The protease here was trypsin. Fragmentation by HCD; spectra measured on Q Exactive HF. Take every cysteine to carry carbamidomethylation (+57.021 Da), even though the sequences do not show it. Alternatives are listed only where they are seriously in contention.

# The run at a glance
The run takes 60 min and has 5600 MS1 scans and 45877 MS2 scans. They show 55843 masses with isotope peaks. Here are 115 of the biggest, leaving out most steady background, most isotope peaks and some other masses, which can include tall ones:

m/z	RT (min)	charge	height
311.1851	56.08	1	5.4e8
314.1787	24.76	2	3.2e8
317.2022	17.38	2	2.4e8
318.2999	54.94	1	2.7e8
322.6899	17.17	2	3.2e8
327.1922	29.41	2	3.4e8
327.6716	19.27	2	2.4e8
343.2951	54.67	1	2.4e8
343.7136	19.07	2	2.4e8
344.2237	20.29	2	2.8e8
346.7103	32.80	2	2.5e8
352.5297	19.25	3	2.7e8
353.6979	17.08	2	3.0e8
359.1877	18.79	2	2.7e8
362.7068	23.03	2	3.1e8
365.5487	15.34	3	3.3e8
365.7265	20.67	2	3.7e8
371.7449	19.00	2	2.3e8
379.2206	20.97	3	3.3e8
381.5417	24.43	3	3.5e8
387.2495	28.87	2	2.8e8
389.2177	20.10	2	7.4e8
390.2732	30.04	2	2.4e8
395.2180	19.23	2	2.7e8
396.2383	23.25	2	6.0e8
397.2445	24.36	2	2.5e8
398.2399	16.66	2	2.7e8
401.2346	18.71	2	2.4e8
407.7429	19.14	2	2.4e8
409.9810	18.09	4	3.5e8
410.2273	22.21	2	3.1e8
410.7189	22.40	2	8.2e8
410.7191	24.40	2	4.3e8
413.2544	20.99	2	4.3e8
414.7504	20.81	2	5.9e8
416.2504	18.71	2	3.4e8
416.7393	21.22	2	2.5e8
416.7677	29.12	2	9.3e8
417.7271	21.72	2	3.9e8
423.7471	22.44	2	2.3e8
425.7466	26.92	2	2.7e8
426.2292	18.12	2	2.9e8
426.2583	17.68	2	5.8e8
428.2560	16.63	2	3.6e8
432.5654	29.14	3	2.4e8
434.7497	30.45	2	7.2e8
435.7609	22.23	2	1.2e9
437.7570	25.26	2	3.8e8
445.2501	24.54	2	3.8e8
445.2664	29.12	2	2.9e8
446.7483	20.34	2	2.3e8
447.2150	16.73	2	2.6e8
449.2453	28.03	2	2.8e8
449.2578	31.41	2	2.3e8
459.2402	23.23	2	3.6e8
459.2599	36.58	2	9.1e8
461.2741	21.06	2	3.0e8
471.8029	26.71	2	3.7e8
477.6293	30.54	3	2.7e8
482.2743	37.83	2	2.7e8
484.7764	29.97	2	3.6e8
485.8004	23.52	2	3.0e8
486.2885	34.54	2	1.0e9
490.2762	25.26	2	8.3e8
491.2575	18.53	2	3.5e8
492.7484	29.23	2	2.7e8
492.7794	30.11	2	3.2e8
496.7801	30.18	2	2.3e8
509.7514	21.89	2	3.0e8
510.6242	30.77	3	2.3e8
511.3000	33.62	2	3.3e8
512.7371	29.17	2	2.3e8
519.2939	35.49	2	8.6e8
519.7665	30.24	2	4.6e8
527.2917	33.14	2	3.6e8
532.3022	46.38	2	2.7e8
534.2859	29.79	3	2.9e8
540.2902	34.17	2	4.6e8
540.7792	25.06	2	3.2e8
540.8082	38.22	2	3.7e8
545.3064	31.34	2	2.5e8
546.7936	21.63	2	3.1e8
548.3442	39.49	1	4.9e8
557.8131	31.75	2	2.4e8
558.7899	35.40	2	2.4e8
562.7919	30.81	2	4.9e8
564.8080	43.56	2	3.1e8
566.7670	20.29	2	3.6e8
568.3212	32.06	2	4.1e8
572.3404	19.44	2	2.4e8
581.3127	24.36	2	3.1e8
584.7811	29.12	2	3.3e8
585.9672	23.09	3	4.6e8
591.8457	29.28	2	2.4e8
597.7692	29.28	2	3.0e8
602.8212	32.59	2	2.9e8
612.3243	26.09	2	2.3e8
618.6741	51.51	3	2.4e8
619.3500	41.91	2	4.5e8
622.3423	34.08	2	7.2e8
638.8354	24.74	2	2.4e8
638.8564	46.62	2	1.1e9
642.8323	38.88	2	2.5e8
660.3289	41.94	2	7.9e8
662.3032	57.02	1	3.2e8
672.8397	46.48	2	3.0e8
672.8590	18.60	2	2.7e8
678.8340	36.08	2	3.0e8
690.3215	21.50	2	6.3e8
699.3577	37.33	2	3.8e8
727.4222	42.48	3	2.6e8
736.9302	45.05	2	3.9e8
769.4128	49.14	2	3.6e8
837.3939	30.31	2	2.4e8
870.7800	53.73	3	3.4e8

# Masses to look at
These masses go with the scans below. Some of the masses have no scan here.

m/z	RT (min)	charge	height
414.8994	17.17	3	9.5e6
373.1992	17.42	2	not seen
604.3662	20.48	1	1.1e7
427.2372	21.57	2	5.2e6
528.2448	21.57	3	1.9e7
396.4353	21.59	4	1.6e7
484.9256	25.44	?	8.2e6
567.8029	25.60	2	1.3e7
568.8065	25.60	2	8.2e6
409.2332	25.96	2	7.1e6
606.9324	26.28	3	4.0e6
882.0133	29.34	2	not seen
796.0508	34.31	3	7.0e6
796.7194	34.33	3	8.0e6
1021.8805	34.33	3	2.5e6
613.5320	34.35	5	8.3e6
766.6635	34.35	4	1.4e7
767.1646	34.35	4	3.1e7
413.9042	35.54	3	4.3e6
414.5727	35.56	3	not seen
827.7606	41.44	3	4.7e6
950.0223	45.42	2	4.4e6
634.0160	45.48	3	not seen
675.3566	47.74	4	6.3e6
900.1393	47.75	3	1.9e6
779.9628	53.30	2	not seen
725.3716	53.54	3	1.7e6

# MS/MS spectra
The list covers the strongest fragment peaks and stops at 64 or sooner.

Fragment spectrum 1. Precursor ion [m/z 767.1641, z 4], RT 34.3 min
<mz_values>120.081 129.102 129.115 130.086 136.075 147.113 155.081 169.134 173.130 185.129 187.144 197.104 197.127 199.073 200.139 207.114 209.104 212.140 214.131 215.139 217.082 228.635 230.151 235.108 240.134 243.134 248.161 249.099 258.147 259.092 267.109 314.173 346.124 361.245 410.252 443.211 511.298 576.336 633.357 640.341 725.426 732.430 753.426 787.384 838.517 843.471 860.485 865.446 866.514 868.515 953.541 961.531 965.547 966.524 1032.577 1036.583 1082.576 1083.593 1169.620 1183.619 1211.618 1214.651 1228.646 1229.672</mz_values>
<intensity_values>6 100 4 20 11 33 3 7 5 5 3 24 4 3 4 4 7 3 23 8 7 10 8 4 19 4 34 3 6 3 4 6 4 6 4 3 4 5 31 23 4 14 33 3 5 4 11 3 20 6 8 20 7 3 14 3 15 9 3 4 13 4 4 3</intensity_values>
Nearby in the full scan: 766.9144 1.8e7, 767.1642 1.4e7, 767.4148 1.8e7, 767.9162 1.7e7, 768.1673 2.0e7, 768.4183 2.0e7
Assignments:
147.113 → y1 +K
248.161 → y2 +T
361.245 → y3 +L
576.336 → y6 +GGT
633.357 → y7 +G
732.430 → y8 +V
860.485 → y9 +Q
961.531 → y10 +T
1032.577 → y11 +A
1169.620 → y12 +H
214.131 → b2 +GR
410.252 → b4 +PV
511.298 → b5 +T
640.341 → b6 +E
753.426 → b7 +L
866.514 → b8 +L
953.541 → b9 +S
1082.576 → b10 +E
1211.618 → b11 +E
129.102 → y1-H2O
130.086 → y1-NH3
230.151 → y2-H2O
197.104 → b2-NH3
725.426 → a7
838.517 → a8
169.134 → internal-PV-CO
185.129 → internal-LA
187.144 → internal-TL-CO
197.127 → internal-PV
199.073 → internal-SE-H2O
209.104 → internal-HA
215.139 → internal-TL
217.082 → internal-SE
240.134 → internal-EK-H2O
243.134 → internal-EL
249.099 → internal-EH-H2O
258.147 → internal-EK
259.092 → internal-EE
267.109 → internal-EH
314.173 → internal-LAE
346.124 → internal-SEE
443.211 → internal-AEIE
129.115 → imm. R
ID: GRPVTELLSEEKLAEIEHATQVGGGTLTK with an M+2 precursor (0.99)

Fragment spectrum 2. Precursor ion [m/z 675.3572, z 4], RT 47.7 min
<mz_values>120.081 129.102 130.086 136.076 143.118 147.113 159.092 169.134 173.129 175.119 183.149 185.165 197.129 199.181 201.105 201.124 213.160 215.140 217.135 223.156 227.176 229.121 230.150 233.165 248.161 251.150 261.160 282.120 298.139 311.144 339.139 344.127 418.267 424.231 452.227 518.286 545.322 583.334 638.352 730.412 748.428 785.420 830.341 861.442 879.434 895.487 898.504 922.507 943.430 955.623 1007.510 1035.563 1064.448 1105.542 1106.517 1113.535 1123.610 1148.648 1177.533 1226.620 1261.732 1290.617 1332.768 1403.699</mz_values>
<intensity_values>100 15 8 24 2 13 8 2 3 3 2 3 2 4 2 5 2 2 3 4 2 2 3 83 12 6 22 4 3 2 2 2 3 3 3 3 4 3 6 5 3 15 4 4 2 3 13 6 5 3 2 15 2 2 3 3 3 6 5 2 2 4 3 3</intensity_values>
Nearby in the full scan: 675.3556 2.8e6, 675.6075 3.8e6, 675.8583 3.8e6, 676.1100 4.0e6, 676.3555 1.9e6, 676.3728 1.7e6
Assignments:
147.113 → y1 +K
248.161 → y2 +T
418.267 → y4 +GL
638.352 → y6 +GY
785.420 → y7 +F
898.504 → y8 +L
1035.563 → y9 +H
518.286 → y9²⁺
1148.648 → y10 +L
1261.732 → y11 +L
1332.768 → y12 +A
261.160 → b2 +FI
129.102 → y1-H2O
130.086 → y1-NH3
230.150 → y2-H2O
201.124 → y4-NH3²⁺
233.165 → a2
197.129 → internal-LT-H2O
199.181 → internal-IL-CO
215.140 → internal-LT
223.156 → internal-LH-CO
227.176 → internal-IL
251.150 → internal-LH
282.120 → internal-HGS
339.139 → internal-SGGH
120.081 → imm. F
136.076 → imm. Y
ID: FILSGGHGSSM(ox)LYALLHLFGYGLTK (0.99)

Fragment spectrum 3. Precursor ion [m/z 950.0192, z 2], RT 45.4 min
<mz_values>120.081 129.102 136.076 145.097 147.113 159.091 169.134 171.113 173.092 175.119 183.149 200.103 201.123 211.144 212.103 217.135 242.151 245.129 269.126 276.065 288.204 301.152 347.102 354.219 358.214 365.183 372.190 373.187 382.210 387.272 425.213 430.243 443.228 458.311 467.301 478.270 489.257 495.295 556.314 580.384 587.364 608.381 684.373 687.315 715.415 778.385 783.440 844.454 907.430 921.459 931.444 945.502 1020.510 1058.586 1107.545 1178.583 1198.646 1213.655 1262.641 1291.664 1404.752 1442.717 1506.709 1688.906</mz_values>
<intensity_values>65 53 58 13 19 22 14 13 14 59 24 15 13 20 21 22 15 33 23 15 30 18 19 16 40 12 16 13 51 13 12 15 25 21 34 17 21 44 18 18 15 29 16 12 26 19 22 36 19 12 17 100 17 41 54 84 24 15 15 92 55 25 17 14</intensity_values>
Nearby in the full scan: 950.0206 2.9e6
Assignments:
175.119 → y1 +R
430.243 → y4 +PAS
778.385 → y7 +NFS
907.430 → y8 +E
1020.510 → y9 +L
1107.545 → y10 +S
1178.583 → y11 +A
1291.664 → y12 +I
1404.752 → y13 +I
1688.906 → y16 +NGL
211.144 → b2 +LP
382.210 → b4 +NG
495.295 → b5 +L
608.381 → b6 +I
365.183 → b4-NH3
478.270 → b5-NH3
183.149 → a2
467.301 → a5
580.384 → a6
269.126 → internal-PNG
120.081 → imm. F
ID: LPNGLIIASLENFSPASR (0.99)

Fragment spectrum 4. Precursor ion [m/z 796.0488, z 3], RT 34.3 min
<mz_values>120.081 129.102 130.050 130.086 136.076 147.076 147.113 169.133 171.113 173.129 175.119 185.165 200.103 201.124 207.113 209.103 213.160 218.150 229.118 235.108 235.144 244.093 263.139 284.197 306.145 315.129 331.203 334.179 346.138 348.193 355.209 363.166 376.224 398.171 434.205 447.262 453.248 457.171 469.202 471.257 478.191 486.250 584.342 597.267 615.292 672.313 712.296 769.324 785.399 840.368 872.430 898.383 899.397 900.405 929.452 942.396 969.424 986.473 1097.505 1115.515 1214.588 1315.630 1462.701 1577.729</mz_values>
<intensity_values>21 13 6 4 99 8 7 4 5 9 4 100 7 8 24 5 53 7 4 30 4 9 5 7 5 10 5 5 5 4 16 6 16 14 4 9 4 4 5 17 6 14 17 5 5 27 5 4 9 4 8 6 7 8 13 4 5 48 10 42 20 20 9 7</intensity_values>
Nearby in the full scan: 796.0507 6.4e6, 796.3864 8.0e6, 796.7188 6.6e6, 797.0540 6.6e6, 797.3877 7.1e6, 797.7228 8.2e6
Assignments:
147.113 → y1 +K
218.150 → y2 +A
355.209 → y3 +H
486.250 → y4 +M
615.292 → y5 +E
672.313 → y6 +G
785.399 → y7 +L
872.430 → y8 +S
929.452 → y9 +G
986.473 → y10 +G
1115.515 → y11 +E
1214.588 → y12 +V
1315.630 → y13 +T
1462.701 → y14 +F
1577.729 → y15 +D
213.160 → b2 +LV
376.224 → b3 +Y
447.262 → b4 +A
129.102 → y1-H2O
130.086 → y1-NH3
201.124 → y2-NH3
1097.505 → y11-H2O
185.165 → a2
171.113 → internal-LG
200.103 → internal-AQ
207.113 → internal-YA-CO
209.103 → internal-HA
229.118 → internal-VE
235.108 → internal-YA
235.144 → internal-VY-CO
244.093 → internal-QD
263.139 → internal-VY
306.145 → internal-AYA
315.129 → internal-AQD
334.179 → internal-VYA
348.193 → internal-FTV
363.166 → internal-YAQ
398.171 → internal-YAY
434.205 → internal-AYAQ
478.191 → internal-YAQD
120.081 → imm. F
136.076 → imm. Y
ID: LVYAYAQDFTVEGGSLGEMHAK (0.99)

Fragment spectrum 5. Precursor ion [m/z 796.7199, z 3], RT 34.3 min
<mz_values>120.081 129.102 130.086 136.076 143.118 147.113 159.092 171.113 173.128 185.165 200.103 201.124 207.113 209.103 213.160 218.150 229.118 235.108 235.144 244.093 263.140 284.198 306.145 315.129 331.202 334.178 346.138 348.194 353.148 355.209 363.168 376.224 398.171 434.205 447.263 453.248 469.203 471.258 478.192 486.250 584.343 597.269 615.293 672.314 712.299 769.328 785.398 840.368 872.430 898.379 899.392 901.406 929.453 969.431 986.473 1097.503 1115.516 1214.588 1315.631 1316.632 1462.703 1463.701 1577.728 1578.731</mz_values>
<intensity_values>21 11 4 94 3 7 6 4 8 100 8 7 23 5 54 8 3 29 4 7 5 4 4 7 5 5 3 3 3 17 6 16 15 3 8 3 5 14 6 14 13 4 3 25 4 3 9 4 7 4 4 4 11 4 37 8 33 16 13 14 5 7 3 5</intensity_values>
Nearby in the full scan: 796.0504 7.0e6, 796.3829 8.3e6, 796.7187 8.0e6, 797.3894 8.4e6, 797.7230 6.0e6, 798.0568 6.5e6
Assignments:
147.113 → y1 +K
218.150 → y2 +A
355.209 → y3 +H
486.250 → y4 +M
615.293 → y5 +E
672.314 → y6 +G
785.398 → y7 +L
872.430 → y8 +S
929.453 → y9 +G
986.473 → y10 +G
1115.516 → y11 +E
1214.588 → y12 +V
1315.631 → y13 +T
1462.703 → y14 +F
1577.728 → y15 +D
213.160 → b2 +LV
376.224 → b3 +Y
447.263 → b4 +A
129.102 → y1-H2O
130.086 → y1-NH3
201.124 → y2-NH3
1097.503 → y11-H2O
185.165 → a2
143.118 → internal-LG-CO
171.113 → internal-LG
200.103 → internal-AQ
207.113 → internal-YA-CO
209.103 → internal-HA
229.118 → internal-VE
235.108 → internal-YA
235.144 → internal-VY-CO
244.093 → internal-QD
263.140 → internal-VY
306.145 → internal-AYA
315.129 → internal-AQD
334.178 → internal-VYA
348.194 → internal-FTV
363.168 → internal-YAQ
398.171 → internal-YAY
434.205 → internal-AYAQ
478.192 → internal-YAQD
120.081 → imm. F
136.076 → imm. Y
1316.632 → y13+i
1463.701 → y14+i
1578.731 → y15+i
ID: LVYAYAQDFTVEGGSLGEMHAK with an M+2 precursor (0.99)

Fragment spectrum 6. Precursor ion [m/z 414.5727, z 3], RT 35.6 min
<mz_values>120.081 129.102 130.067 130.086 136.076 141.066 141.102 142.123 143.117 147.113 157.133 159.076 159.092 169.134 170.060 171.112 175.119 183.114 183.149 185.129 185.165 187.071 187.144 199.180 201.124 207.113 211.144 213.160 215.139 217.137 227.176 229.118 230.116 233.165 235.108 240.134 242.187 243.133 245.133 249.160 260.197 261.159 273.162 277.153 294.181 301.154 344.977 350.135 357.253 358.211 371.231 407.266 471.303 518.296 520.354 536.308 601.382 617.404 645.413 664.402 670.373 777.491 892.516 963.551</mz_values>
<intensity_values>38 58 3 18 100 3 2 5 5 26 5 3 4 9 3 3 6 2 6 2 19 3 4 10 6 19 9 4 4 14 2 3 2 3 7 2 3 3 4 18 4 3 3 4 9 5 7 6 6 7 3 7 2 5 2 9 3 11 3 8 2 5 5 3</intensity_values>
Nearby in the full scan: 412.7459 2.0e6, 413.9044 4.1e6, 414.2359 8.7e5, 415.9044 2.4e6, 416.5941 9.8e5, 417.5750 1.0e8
Assignments:
147.113 → y1 +K
294.181 → y2 +F
407.266 → y3 +L
536.308 → y4 +E
664.402 → y5 +K
777.491 → y6 +L
892.516 → y7 +D
963.551 → y8 +A
277.153 → b2 +LY
129.102 → y1-H2O
130.086 → y1-NH3
518.296 → y4-H2O
249.160 → a2
159.076 → internal-AD-CO
187.071 → internal-AD
201.124 → internal-DL-CO
207.113 → internal-YA-CO
215.139 → internal-EL-CO
229.118 → internal-DL
233.165 → internal-LF-CO
235.108 → internal-YA
242.187 → internal-LK
243.133 → internal-EL
261.159 → internal-LF
350.135 → internal-YAD
371.231 → internal-LKE
120.081 → imm. F
136.076 → imm. Y
ID: LYADLKELFK with an M+2 precursor (0.99)

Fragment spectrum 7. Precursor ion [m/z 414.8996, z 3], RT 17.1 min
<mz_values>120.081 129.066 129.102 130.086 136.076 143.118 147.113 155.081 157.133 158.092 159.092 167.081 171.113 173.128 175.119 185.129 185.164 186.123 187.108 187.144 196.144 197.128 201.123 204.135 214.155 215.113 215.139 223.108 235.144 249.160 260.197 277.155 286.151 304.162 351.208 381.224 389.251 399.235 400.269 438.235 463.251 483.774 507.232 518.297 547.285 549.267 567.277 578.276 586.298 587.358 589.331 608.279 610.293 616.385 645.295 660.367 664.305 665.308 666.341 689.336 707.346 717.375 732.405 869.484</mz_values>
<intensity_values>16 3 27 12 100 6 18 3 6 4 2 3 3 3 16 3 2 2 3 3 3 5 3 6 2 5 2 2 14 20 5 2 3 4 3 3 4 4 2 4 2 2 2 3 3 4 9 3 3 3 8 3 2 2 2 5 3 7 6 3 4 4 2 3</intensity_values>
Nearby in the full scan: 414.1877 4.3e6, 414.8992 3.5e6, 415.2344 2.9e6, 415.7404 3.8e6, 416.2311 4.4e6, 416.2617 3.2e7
Assignments:
147.113 → y1 +K
260.197 → y2 +I
869.484 → y8
483.774 → y9²⁺ +P
277.155 → b2 +YL
129.102 → y1-H2O
130.086 → y1-NH3
249.160 → a2
507.232 → internal-PGSHQ
608.279 → internal-PGSHQT
136.076 → imm. Y
ID: YLPGSHQTVIK (0.90)

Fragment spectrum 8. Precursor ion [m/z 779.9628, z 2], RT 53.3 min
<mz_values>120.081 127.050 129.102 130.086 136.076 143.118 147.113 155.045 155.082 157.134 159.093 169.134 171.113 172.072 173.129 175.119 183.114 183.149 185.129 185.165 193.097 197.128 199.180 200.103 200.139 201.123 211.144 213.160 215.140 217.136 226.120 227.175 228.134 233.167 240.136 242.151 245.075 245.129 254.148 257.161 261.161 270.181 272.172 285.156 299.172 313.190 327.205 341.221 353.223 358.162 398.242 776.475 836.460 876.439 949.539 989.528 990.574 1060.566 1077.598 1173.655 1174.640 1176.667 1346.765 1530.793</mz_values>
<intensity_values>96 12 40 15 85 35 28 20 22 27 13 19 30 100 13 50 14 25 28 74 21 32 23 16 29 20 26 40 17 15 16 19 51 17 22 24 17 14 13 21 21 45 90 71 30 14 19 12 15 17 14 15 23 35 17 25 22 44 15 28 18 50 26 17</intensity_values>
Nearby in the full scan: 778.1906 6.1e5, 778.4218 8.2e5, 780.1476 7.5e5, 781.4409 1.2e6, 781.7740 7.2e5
Assignments:
175.119 → y1 +R
776.475 → y6
1176.667 → y10
1346.765 → y12 +GI
213.160 → b2 +VI
270.181 → b3 +G
185.165 → a2
228.134 → internal-GIG
341.221 → internal-IGIG
120.081 → imm. F
ID: VIGIGETILDILFR (0.35) / VIGIGETILDIIFR (0.35)

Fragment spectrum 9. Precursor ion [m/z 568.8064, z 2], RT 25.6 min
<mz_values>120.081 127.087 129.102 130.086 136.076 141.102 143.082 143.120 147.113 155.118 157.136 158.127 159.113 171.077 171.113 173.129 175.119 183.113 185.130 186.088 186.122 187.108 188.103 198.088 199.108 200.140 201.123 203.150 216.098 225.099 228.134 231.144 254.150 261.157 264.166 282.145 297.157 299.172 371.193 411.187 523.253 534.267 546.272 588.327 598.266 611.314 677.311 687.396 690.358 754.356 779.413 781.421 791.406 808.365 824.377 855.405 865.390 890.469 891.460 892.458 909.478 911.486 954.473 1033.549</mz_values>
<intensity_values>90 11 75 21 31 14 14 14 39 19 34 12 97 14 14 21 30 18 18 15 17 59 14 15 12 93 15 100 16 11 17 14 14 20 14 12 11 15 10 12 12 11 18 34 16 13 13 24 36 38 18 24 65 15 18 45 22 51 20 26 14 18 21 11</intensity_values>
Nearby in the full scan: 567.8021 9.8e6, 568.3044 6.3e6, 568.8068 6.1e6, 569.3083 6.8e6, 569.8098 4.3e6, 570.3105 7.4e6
Assignments: no assignments
ID: none found

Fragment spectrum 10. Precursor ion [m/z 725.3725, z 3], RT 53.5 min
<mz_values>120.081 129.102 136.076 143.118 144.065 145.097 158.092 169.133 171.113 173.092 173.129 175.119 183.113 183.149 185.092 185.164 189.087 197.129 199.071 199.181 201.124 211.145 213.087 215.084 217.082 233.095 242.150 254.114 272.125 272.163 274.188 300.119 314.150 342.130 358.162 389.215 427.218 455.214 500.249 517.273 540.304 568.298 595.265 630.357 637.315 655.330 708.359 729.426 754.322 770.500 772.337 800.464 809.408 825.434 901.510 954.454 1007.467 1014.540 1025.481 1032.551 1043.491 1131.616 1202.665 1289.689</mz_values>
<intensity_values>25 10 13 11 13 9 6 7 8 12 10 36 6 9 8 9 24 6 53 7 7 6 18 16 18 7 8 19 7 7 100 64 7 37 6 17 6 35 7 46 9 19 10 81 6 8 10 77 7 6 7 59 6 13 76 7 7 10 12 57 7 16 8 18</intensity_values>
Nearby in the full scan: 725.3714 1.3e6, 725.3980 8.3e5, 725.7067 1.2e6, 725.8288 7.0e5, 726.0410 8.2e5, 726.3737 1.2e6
Assignments:
175.119 → y1 +R
274.188 → y2 +V
389.215 → y3 +D
517.273 → y4 +Q
630.357 → y5 +L
729.426 → y6 +V
800.464 → y7 +A
901.510 → y8 +T
1032.551 → y9 +M
1131.616 → y10 +V
1202.665 → y11 +A
1289.689 → y12 +S
217.082 → b2 +DT
772.337 → b7
1043.491 → b10 +LSA
158.092 → y1-NH3
500.249 → y4-NH3
1014.540 → y9-H2O
199.071 → b2-H2O
300.119 → b3-H2O
754.322 → b7-H2O
1025.481 → b10-H2O
189.087 → a2
143.118 → internal-AV-CO
145.097 → internal-TA-CO
171.113 → internal-AV
173.092 → internal-TA
173.129 → internal-LS-CO
183.113 → internal-LS-H2O
185.092 → internal-PD-CO
201.124 → internal-LS
213.087 → internal-PD
215.084 → internal-MT-H2O
233.095 → internal-MT
242.150 → internal-LQ
342.130 → internal-PDE
358.162 → internal-DEL
455.214 → internal-PDEL
568.298 → internal-PDELL
655.330 → internal-PDELLS
ID: DTTPDELLSAVMTAVLQDVR (0.99)

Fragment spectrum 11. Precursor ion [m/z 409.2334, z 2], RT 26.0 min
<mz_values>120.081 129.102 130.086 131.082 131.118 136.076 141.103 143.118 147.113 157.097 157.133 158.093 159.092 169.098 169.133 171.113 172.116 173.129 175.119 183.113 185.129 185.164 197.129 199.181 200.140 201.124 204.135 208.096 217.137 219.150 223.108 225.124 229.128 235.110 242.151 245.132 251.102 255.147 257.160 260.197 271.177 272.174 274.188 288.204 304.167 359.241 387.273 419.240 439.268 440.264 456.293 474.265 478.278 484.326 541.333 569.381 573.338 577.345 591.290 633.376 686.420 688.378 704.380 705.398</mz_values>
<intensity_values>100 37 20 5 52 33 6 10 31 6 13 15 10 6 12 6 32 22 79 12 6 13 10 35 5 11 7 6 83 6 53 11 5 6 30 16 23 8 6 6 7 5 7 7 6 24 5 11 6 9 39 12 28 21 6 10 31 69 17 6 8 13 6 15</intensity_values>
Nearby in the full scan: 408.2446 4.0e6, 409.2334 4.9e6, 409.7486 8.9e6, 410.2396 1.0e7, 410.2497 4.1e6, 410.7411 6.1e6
Assignments:
175.119 → y1 +R
359.241 → y3 +IA
474.265 → y4 +D
573.338 → y5 +V
686.420 → y6 +L
245.132 → b2 +ML
158.093 → y1-NH3
229.128 → y2-NH3
217.137 → a2
ID: MLVDIAR (0.25) / MLVDLAR (0.25) / MIVDLAR (0.25)

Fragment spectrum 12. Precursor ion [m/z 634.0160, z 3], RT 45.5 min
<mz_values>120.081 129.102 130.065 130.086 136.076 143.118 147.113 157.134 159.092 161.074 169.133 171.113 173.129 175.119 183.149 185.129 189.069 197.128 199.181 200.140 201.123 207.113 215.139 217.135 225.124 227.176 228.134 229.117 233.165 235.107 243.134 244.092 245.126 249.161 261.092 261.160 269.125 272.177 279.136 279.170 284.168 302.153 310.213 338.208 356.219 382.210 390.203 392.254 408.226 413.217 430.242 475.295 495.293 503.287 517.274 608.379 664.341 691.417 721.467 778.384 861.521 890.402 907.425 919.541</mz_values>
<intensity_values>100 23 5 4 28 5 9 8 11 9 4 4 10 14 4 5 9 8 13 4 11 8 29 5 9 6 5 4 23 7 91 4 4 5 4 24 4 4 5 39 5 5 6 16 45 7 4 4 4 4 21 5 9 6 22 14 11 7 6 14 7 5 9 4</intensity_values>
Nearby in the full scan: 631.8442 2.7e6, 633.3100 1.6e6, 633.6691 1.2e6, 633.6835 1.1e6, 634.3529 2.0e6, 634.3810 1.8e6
Assignments:
175.119 → y1 +R
430.242 → y4 +PAS
517.274 → y5 +S
664.341 → y6 +F
778.384 → y7 +N
907.425 → y8 +E
382.210 → b4
495.293 → b5 +L
608.379 → b6 +I
721.467 → b7 +I
245.126 → y2-NH3
413.217 → y4-NH3
207.113 → y4-NH3²⁺
890.402 → y8-NH3
861.521 → b9-H2O
183.149 → a2
269.125 → internal-PNG
120.081 → imm. F
ID: LPNGLIIASLENFSPASR with an M+1 precursor (0.99)

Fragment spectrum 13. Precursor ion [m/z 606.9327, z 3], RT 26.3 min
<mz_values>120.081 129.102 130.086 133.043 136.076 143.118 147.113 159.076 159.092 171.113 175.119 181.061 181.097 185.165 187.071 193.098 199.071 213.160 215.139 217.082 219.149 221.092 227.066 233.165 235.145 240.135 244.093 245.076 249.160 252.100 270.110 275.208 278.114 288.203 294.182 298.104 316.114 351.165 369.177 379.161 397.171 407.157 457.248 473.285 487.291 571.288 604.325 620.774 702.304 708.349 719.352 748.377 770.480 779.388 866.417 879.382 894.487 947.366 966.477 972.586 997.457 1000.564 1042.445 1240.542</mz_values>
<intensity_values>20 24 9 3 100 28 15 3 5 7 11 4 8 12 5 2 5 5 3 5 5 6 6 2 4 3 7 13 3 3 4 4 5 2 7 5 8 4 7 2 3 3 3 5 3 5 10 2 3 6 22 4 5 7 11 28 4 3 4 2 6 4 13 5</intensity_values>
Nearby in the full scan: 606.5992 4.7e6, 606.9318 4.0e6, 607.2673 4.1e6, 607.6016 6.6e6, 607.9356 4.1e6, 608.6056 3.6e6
Assignments:
147.113 → y1 +K
294.182 → y2 +F
457.248 → y3 +Y
571.288 → y4 +N
708.349 → y5 +H
779.388 → y6 +A
866.417 → y7 +S
997.457 → y8 +M
1240.542 → y11 +GGE
620.774 → y11²⁺
702.304 → y12²⁺ +Y
245.076 → b2 +ED
316.114 → b3 +A
129.102 → y1-H2O
130.086 → y1-NH3
227.066 → b2-H2O
298.104 → b3-H2O
397.171 → b4-H2O
217.082 → a2
143.118 → internal-AV-CO
159.076 → internal-SA
171.113 → internal-AV
187.071 → internal-DA
193.098 → internal-YG-CO
221.092 → internal-YG
244.093 → internal-GGE
278.114 → internal-NY
407.157 → internal-YGGE
120.081 → imm. F
136.076 → imm. Y
ID: EDAVYGGEMSAHNYFK with an M+1 precursor (0.99)

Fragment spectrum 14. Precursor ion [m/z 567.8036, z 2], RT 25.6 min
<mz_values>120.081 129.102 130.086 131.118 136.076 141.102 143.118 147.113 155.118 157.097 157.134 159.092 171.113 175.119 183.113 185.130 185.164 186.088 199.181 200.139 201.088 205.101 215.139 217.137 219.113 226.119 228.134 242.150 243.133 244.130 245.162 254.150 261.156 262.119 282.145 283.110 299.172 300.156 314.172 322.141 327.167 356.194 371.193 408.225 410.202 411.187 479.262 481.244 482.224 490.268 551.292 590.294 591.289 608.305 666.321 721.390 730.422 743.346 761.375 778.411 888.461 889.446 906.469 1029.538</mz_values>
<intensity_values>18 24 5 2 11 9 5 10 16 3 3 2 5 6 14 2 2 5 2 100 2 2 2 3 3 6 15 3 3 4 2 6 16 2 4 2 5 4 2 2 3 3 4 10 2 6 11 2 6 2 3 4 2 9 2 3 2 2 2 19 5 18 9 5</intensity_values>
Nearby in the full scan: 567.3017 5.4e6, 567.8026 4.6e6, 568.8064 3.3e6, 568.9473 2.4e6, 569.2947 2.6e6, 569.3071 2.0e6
Assignments:
147.113 → y1 +K
261.156 → y2 +N
408.225 → y3 +F
479.262 → y4 +A
608.305 → y5 +E
721.390 → y6 +I
778.411 → y7 +G
906.469 → y8 +Q
228.134 → b2 +NI
356.194 → b3 +Q
129.102 → y1-H2O
130.086 → y1-NH3
244.130 → y2-NH3
590.294 → y5-H2O
888.461 → y8-H2O
889.446 → y8-NH3
200.139 → a2
143.118 → internal-GI-CO
171.113 → internal-GI
186.088 → internal-QG
201.088 → internal-EA
215.139 → internal-IE-CO
219.113 → internal-AF
242.150 → internal-IQ
243.133 → internal-IE
262.119 → internal-FN
282.145 → internal-GIE-H2O
299.172 → internal-IQG
300.156 → internal-GIE
314.172 → internal-IEA
371.193 → internal-GIEA
120.081 → imm. F
ID: NIQGIEAFNK with an M+1 precursor (0.99)

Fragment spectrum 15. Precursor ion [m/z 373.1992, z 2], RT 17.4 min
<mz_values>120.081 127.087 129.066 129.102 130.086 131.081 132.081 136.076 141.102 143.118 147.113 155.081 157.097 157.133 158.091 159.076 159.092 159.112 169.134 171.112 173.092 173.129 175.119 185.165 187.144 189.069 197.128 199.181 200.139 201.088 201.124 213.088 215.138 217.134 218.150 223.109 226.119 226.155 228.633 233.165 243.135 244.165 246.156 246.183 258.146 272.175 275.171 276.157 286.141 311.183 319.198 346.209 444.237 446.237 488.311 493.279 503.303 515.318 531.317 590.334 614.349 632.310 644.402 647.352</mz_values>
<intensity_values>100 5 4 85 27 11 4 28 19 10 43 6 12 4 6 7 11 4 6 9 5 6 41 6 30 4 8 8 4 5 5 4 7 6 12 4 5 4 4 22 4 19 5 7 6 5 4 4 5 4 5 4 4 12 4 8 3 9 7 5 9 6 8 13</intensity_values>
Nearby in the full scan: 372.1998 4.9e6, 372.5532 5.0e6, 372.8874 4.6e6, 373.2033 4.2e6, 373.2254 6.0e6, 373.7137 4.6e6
Assignments:
147.113 → y1 +K
244.165 → y2 +P
614.349 → y6
189.069 → b2 +MG
129.102 → y1-H2O
130.086 → y1-NH3
226.155 → y2-H2O
ID: MGIEAPK (0.90)

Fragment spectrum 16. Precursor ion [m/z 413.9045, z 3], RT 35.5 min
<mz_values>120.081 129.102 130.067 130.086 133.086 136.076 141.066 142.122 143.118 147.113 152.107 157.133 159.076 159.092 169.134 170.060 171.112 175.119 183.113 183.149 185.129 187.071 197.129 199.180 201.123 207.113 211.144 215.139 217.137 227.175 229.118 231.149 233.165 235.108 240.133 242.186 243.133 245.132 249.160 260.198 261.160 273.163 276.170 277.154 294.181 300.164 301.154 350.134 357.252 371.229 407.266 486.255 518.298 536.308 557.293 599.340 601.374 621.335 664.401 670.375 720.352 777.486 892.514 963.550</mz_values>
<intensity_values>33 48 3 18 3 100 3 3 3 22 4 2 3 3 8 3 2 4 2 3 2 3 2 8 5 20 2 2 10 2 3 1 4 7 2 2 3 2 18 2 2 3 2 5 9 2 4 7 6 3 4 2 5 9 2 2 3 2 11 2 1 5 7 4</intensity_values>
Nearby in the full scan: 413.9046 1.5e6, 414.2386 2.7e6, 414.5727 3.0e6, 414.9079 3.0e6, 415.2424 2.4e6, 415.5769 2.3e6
Assignments:
147.113 → y1 +K
294.181 → y2 +F
407.266 → y3 +L
536.308 → y4 +E
664.401 → y5 +K
777.486 → y6 +L
892.514 → y7 +D
963.550 → y8 +A
277.154 → b2 +LY
129.102 → y1-H2O
130.086 → y1-NH3
276.170 → y2-H2O
518.298 → y4-H2O
249.160 → a2
159.076 → internal-AD-CO
187.071 → internal-AD
201.123 → internal-DL-CO
207.113 → internal-YA-CO
215.139 → internal-EL-CO
229.118 → internal-DL
233.165 → internal-LF-CO
235.108 → internal-YA
242.186 → internal-LK
243.133 → internal-EL
261.160 → internal-LF
350.134 → internal-YAD
371.229 → internal-LKE
486.255 → internal-DLKE
120.081 → imm. F
136.076 → imm. Y
ID: LYADLKELFK (0.99)

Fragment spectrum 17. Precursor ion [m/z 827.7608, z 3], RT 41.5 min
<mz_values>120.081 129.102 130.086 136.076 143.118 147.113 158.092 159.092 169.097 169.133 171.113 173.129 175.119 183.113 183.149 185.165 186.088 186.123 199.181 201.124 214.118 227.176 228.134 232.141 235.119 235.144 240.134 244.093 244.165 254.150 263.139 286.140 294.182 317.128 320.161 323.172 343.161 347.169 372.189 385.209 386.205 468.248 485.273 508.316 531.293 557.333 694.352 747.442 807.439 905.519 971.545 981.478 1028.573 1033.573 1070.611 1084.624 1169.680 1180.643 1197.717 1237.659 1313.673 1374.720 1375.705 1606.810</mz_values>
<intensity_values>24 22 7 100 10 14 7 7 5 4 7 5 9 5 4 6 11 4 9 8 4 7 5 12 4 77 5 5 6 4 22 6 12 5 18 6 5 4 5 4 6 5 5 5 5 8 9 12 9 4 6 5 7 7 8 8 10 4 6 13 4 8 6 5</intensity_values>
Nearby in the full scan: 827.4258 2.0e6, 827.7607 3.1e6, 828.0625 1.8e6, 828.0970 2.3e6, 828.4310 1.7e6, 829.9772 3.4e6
Assignments:
147.113 → y1 +K
294.182 → y2 +F
508.316 → y4 +TL
747.442 → y7 +PAA
905.519 → y9 +SA
1033.573 → y11 +GA
1180.643 → y12 +F
1237.659 → y13 +G
1374.720 → y14 +H
1606.810 → y16 +TM
263.139 → b2 +YV
320.161 → b3 +G
129.102 → y1-H2O
130.086 → y1-NH3
235.144 → a2
143.118 → internal-GL-CO
169.097 → internal-AP
171.113 → internal-GL
173.129 → internal-VT-CO
183.113 → internal-VT-H2O
201.124 → internal-VT
228.134 → internal-GAV
240.134 → internal-APA
244.093 → internal-DGA
286.140 → internal-GLD
343.161 → internal-GLDG
385.209 → internal-VGLD
120.081 → imm. F
136.076 → imm. Y
ID: YVGLDGAVVTMHGFGASAPAATLFK with an M+1 precursor (0.99)

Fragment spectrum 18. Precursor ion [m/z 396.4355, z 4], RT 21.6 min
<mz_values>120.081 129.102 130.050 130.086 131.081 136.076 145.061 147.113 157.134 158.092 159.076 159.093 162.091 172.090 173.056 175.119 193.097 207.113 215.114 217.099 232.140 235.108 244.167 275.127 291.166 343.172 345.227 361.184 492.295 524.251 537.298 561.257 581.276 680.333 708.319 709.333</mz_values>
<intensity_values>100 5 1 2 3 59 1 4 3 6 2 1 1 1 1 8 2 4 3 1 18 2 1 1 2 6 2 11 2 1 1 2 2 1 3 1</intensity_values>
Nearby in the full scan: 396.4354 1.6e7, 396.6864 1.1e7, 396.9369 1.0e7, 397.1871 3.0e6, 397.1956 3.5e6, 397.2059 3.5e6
Assignments:
175.119 → y1 +R
232.140 → y2 +G
361.184 → y3 +E
524.251 → y4 +Y
581.276 → y5 +G
235.108 → b2 +FS
708.319 → b6
158.092 → y1-NH3
215.114 → y2-NH3
343.172 → y3-H2O
172.090 → y3-H2O²⁺
709.333 → y12-H2O²⁺
217.099 → b2-H2O
207.113 → a2
131.081 → internal-SA-CO
159.076 → internal-SA
275.127 → internal-HH
120.081 → imm. F
136.076 → imm. Y
ID: FSAQHHFFGYEGR (0.99)

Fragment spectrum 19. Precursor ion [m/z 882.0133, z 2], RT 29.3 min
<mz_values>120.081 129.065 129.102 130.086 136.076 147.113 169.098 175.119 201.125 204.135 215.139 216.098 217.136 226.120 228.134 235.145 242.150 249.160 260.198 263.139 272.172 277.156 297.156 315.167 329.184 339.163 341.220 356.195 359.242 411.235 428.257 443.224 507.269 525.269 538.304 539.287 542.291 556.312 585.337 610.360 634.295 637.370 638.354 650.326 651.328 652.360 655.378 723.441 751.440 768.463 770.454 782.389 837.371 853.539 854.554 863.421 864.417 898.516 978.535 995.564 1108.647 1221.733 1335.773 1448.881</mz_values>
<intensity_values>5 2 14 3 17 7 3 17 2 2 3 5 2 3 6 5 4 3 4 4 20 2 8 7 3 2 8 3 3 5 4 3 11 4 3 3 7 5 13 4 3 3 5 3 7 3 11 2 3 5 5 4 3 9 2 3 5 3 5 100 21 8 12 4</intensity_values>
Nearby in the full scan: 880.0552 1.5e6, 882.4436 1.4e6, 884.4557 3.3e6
Assignments:
175.119 → y1 +R
359.242 → y3 +AL
585.337 → y5 +PE
770.454 → y7 +GK
898.516 → y8 +Q
995.564 → y9 +P
1108.647 → y10 +L
1221.733 → y11 +L
1335.773 → y12 +N
315.167 → b3 +VSQ
428.257 → b4 +L
542.291 → b5 +N
655.378 → b6 +L
768.463 → b7 +L
978.535 → y9-NH3
169.098 → b2-H2O
297.156 → b3-H2O
525.269 → b5-NH3
637.370 → b6-H2O
638.354 → b6-NH3
751.440 → b7-NH3
216.098 → internal-SQ
226.120 → internal-PQ
228.134 → internal-LN
242.150 → internal-QL
329.184 → internal-SQL
341.220 → internal-LNL
356.195 → internal-QLN
411.235 → internal-PQGK
443.224 → internal-SQLN
ID: VSQLNLLPQGKPEALR (0.99)

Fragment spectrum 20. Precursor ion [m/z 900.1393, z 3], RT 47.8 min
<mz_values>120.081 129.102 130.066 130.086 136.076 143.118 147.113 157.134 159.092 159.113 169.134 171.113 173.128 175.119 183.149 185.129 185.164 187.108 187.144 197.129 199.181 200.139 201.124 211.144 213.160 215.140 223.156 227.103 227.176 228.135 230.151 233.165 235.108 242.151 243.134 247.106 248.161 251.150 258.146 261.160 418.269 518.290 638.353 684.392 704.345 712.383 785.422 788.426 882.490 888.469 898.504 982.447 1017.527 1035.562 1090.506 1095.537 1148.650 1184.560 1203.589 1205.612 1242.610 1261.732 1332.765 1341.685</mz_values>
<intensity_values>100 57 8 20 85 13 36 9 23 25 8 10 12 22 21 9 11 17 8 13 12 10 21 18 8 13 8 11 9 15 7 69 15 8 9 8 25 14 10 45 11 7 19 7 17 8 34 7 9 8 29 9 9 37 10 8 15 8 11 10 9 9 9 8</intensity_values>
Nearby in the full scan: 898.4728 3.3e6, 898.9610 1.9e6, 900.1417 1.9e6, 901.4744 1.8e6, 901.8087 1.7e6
Same neutral mass as scan 2, in a different charge state and at about the same time. The peaks in common include scan 2's y4, y6, y7, y8, y9, y10, y11 and y12.
Assignments:
147.113 → y1 +K
248.161 → y2 +T
418.269 → y4 +GL
638.353 → y6 +GY
785.422 → y7 +F
898.504 → y8 +L
1035.562 → y9 +H
1148.650 → y10 +L
1261.732 → y11 +L
1332.765 → y12 +A
261.160 → b2 +FI
518.290 → b5 +LSG
712.383 → b7 +GH
1090.506 → b11
1203.589 → b12 +L
129.102 → y1-H2O
130.086 → y1-NH3
230.151 → y2-H2O
201.124 → y4-NH3²⁺
233.165 → a2
143.118 → internal-GL-CO
157.134 → internal-AL-CO
171.113 → internal-GL
185.129 → internal-AL
187.144 → internal-LT-CO
197.129 → internal-LT-H2O
199.181 → internal-IL-CO
215.140 → internal-LT
223.156 → internal-LH-CO
227.176 → internal-IL
235.108 → internal-YA
251.150 → internal-LH
258.146 → internal-LSG
120.081 → imm. F
136.076 → imm. Y
ID: FILSGGHGSSM(ox)LYALLHLFGYGLTK (0.99)

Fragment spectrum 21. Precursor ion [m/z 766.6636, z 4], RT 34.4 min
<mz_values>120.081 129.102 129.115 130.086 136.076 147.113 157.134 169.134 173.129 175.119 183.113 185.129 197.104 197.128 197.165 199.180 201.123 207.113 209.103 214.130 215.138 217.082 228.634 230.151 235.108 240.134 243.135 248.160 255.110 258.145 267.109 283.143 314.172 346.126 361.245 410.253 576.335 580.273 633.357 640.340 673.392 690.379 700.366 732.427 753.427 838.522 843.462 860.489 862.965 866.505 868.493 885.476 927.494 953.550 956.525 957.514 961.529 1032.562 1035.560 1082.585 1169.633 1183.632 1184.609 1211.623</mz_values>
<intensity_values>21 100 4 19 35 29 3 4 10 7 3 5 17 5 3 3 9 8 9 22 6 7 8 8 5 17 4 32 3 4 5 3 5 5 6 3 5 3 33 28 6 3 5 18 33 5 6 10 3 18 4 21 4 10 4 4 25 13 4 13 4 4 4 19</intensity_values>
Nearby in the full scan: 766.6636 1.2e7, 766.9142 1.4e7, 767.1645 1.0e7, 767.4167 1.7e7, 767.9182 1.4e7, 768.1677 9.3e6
Assignments:
147.113 → y1 +K
248.160 → y2 +T
361.245 → y3 +L
576.335 → y6 +GGT
633.357 → y7 +G
732.427 → y8 +V
860.489 → y9 +Q
961.529 → y10 +T
1032.562 → y11 +A
1169.633 → y12 +H
862.965 → y17²⁺
885.476 → y25³⁺
214.130 → b2 +GR
410.253 → b4 +PV
640.340 → b6 +TE
753.427 → b7 +L
866.505 → b8 +L
953.550 → b9 +S
1082.585 → b10 +E
1211.623 → b11 +E
129.102 → y1-H2O
130.086 → y1-NH3
230.151 → y2-H2O
843.462 → y9-NH3
197.104 → b2-NH3
1183.632 → a11
157.134 → internal-LA-CO
169.134 → internal-PV-CO
173.129 → internal-VT-CO
183.113 → internal-VT-H2O
185.129 → internal-LA
197.128 → internal-PV
201.123 → internal-VT
209.103 → internal-HA
215.138 → internal-TL
217.082 → internal-SE
240.134 → internal-EK-H2O
243.135 → internal-EL
258.145 → internal-EK
267.109 → internal-EH
314.172 → internal-LAE
346.126 → internal-SEE
129.115 → imm. R
ID: GRPVTELLSEEKLAEIEHATQVGGGTLTK (0.99)

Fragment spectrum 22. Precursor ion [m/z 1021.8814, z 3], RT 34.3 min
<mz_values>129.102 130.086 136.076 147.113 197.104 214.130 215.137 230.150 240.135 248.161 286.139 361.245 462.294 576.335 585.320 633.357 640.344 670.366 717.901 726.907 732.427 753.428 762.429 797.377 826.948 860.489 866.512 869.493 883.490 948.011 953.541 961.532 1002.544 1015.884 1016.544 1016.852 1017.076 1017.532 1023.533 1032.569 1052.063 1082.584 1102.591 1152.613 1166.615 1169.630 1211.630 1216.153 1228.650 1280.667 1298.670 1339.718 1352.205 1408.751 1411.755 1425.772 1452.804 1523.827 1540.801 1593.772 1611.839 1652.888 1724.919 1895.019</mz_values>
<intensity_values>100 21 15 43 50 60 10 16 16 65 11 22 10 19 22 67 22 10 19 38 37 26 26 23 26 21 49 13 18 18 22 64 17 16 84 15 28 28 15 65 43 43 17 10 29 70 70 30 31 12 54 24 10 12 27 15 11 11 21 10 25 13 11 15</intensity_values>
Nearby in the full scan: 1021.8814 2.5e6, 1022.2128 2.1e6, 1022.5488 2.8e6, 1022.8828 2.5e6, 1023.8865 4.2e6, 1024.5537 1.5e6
The same neutral mass as scan 21, at another charge and at about the same time. Shared peaks include scan 21's y3, y6, y7, y8, y9, y10, y11 and y12.
Assignments:
147.113 → y1 +K
248.161 → y2 +T
361.245 → y3 +L
462.294 → y4 +T
576.335 → y6 +GG
633.357 → y7 +G
732.427 → y8 +V
860.489 → y9 +Q
961.532 → y10 +T
1032.569 → y11 +A
1169.630 → y12 +H
585.320 → y12²⁺
1298.670 → y13 +E
1411.755 → y14 +I
1540.801 → y15 +E
1611.839 → y16 +A
1724.919 → y17 +L
1425.772 → y27²⁺
214.130 → b2 +GR
640.344 → b6
753.428 → b7 +L
866.512 → b8 +L
953.541 → b9 +S
1082.584 → b10 +E
1211.630 → b11 +E
1339.718 → b12 +K
670.366 → b12²⁺
1452.804 → b13 +L
726.907 → b13²⁺
762.429 → b14²⁺ +A
1652.888 → b15 +E
826.948 → b15²⁺
883.490 → b16²⁺ +I
1895.019 → b17 +E
948.011 → b17²⁺
1016.544 → b18²⁺ +H
1052.063 → b19²⁺ +A
1102.591 → b20²⁺ +T
1166.615 → b21²⁺ +Q
1216.153 → b22²⁺ +V
1352.205 → b26²⁺
1408.751 → b27²⁺ +L
129.102 → y1-H2O
130.086 → y1-NH3
230.150 → y2-H2O
1152.613 → y12-NH3
1280.667 → y13-H2O
197.104 → b2-NH3
717.901 → b13-H2O²⁺
1015.884 → parent-H2O³⁺
215.137 → internal-TL
ID: GRPVTELLSEEKLAEIEHATQVGGGTLTK (0.99)

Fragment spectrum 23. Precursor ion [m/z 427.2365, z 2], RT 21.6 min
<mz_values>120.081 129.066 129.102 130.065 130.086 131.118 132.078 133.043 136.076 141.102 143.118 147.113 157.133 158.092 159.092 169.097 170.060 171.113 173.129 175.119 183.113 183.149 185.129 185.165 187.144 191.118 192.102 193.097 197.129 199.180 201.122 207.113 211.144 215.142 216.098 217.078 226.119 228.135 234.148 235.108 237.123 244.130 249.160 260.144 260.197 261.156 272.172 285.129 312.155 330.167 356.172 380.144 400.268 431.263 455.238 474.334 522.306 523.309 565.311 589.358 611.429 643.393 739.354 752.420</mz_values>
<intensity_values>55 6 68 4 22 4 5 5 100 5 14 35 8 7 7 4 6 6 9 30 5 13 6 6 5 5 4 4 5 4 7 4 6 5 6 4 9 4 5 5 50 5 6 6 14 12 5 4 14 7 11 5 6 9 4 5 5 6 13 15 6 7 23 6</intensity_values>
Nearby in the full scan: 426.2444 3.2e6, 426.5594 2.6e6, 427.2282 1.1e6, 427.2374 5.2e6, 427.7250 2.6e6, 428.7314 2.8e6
Assignments:
147.113 → y1 +K
260.197 → y2 +I
474.334 → y4 +TL
589.358 → y5 +D
752.420 → y6 +Y
380.144 → b3 +TYD
129.102 → y1-H2O
130.086 → y1-NH3
237.123 → a2
312.155 → internal-DTL-H2O
330.167 → internal-DTL
136.076 → imm. Y
ID: TYDTLIK (0.98)

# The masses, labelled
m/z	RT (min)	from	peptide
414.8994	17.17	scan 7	YLPGSHQTVIK
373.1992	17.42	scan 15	MGIEAPK
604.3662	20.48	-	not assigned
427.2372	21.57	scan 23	TYDTLIK
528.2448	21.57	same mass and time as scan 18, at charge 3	FSAQHHFFGYEGR
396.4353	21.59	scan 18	FSAQHHFFGYEGR
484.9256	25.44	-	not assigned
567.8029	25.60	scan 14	NIQGIEAFNK with an M+1 precursor
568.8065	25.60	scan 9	not assigned
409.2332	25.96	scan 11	MLVDIAR (only a guess)
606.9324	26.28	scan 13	EDAVYGGEMSAHNYFK with an M+1 precursor
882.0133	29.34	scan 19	VSQLNLLPQGKPEALR
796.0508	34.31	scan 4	LVYAYAQDFTVEGGSLGEMHAK
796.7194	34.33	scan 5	LVYAYAQDFTVEGGSLGEMHAK with an M+2 precursor
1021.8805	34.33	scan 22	GRPVTELLSEEKLAEIEHATQVGGGTLTK
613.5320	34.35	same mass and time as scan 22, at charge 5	GRPVTELLSEEKLAEIEHATQVGGGTLTK
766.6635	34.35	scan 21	GRPVTELLSEEKLAEIEHATQVGGGTLTK
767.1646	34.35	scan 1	GRPVTELLSEEKLAEIEHATQVGGGTLTK with an M+2 precursor
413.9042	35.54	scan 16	LYADLKELFK
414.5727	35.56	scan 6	LYADLKELFK with an M+2 precursor
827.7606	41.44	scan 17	YVGLDGAVVTMHGFGASAPAATLFK with an M+1 precursor
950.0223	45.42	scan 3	LPNGLIIASLENFSPASR
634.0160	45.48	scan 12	LPNGLIIASLENFSPASR with an M+1 precursor
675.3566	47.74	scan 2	FILSGGHGSSM(ox)LYALLHLFGYGLTK
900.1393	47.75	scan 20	FILSGGHGSSM(ox)LYALLHLFGYGLTK
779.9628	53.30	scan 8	VIGIGETILDILFR (only a guess)
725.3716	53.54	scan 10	DTTPDELLSAVMTAVLQDVR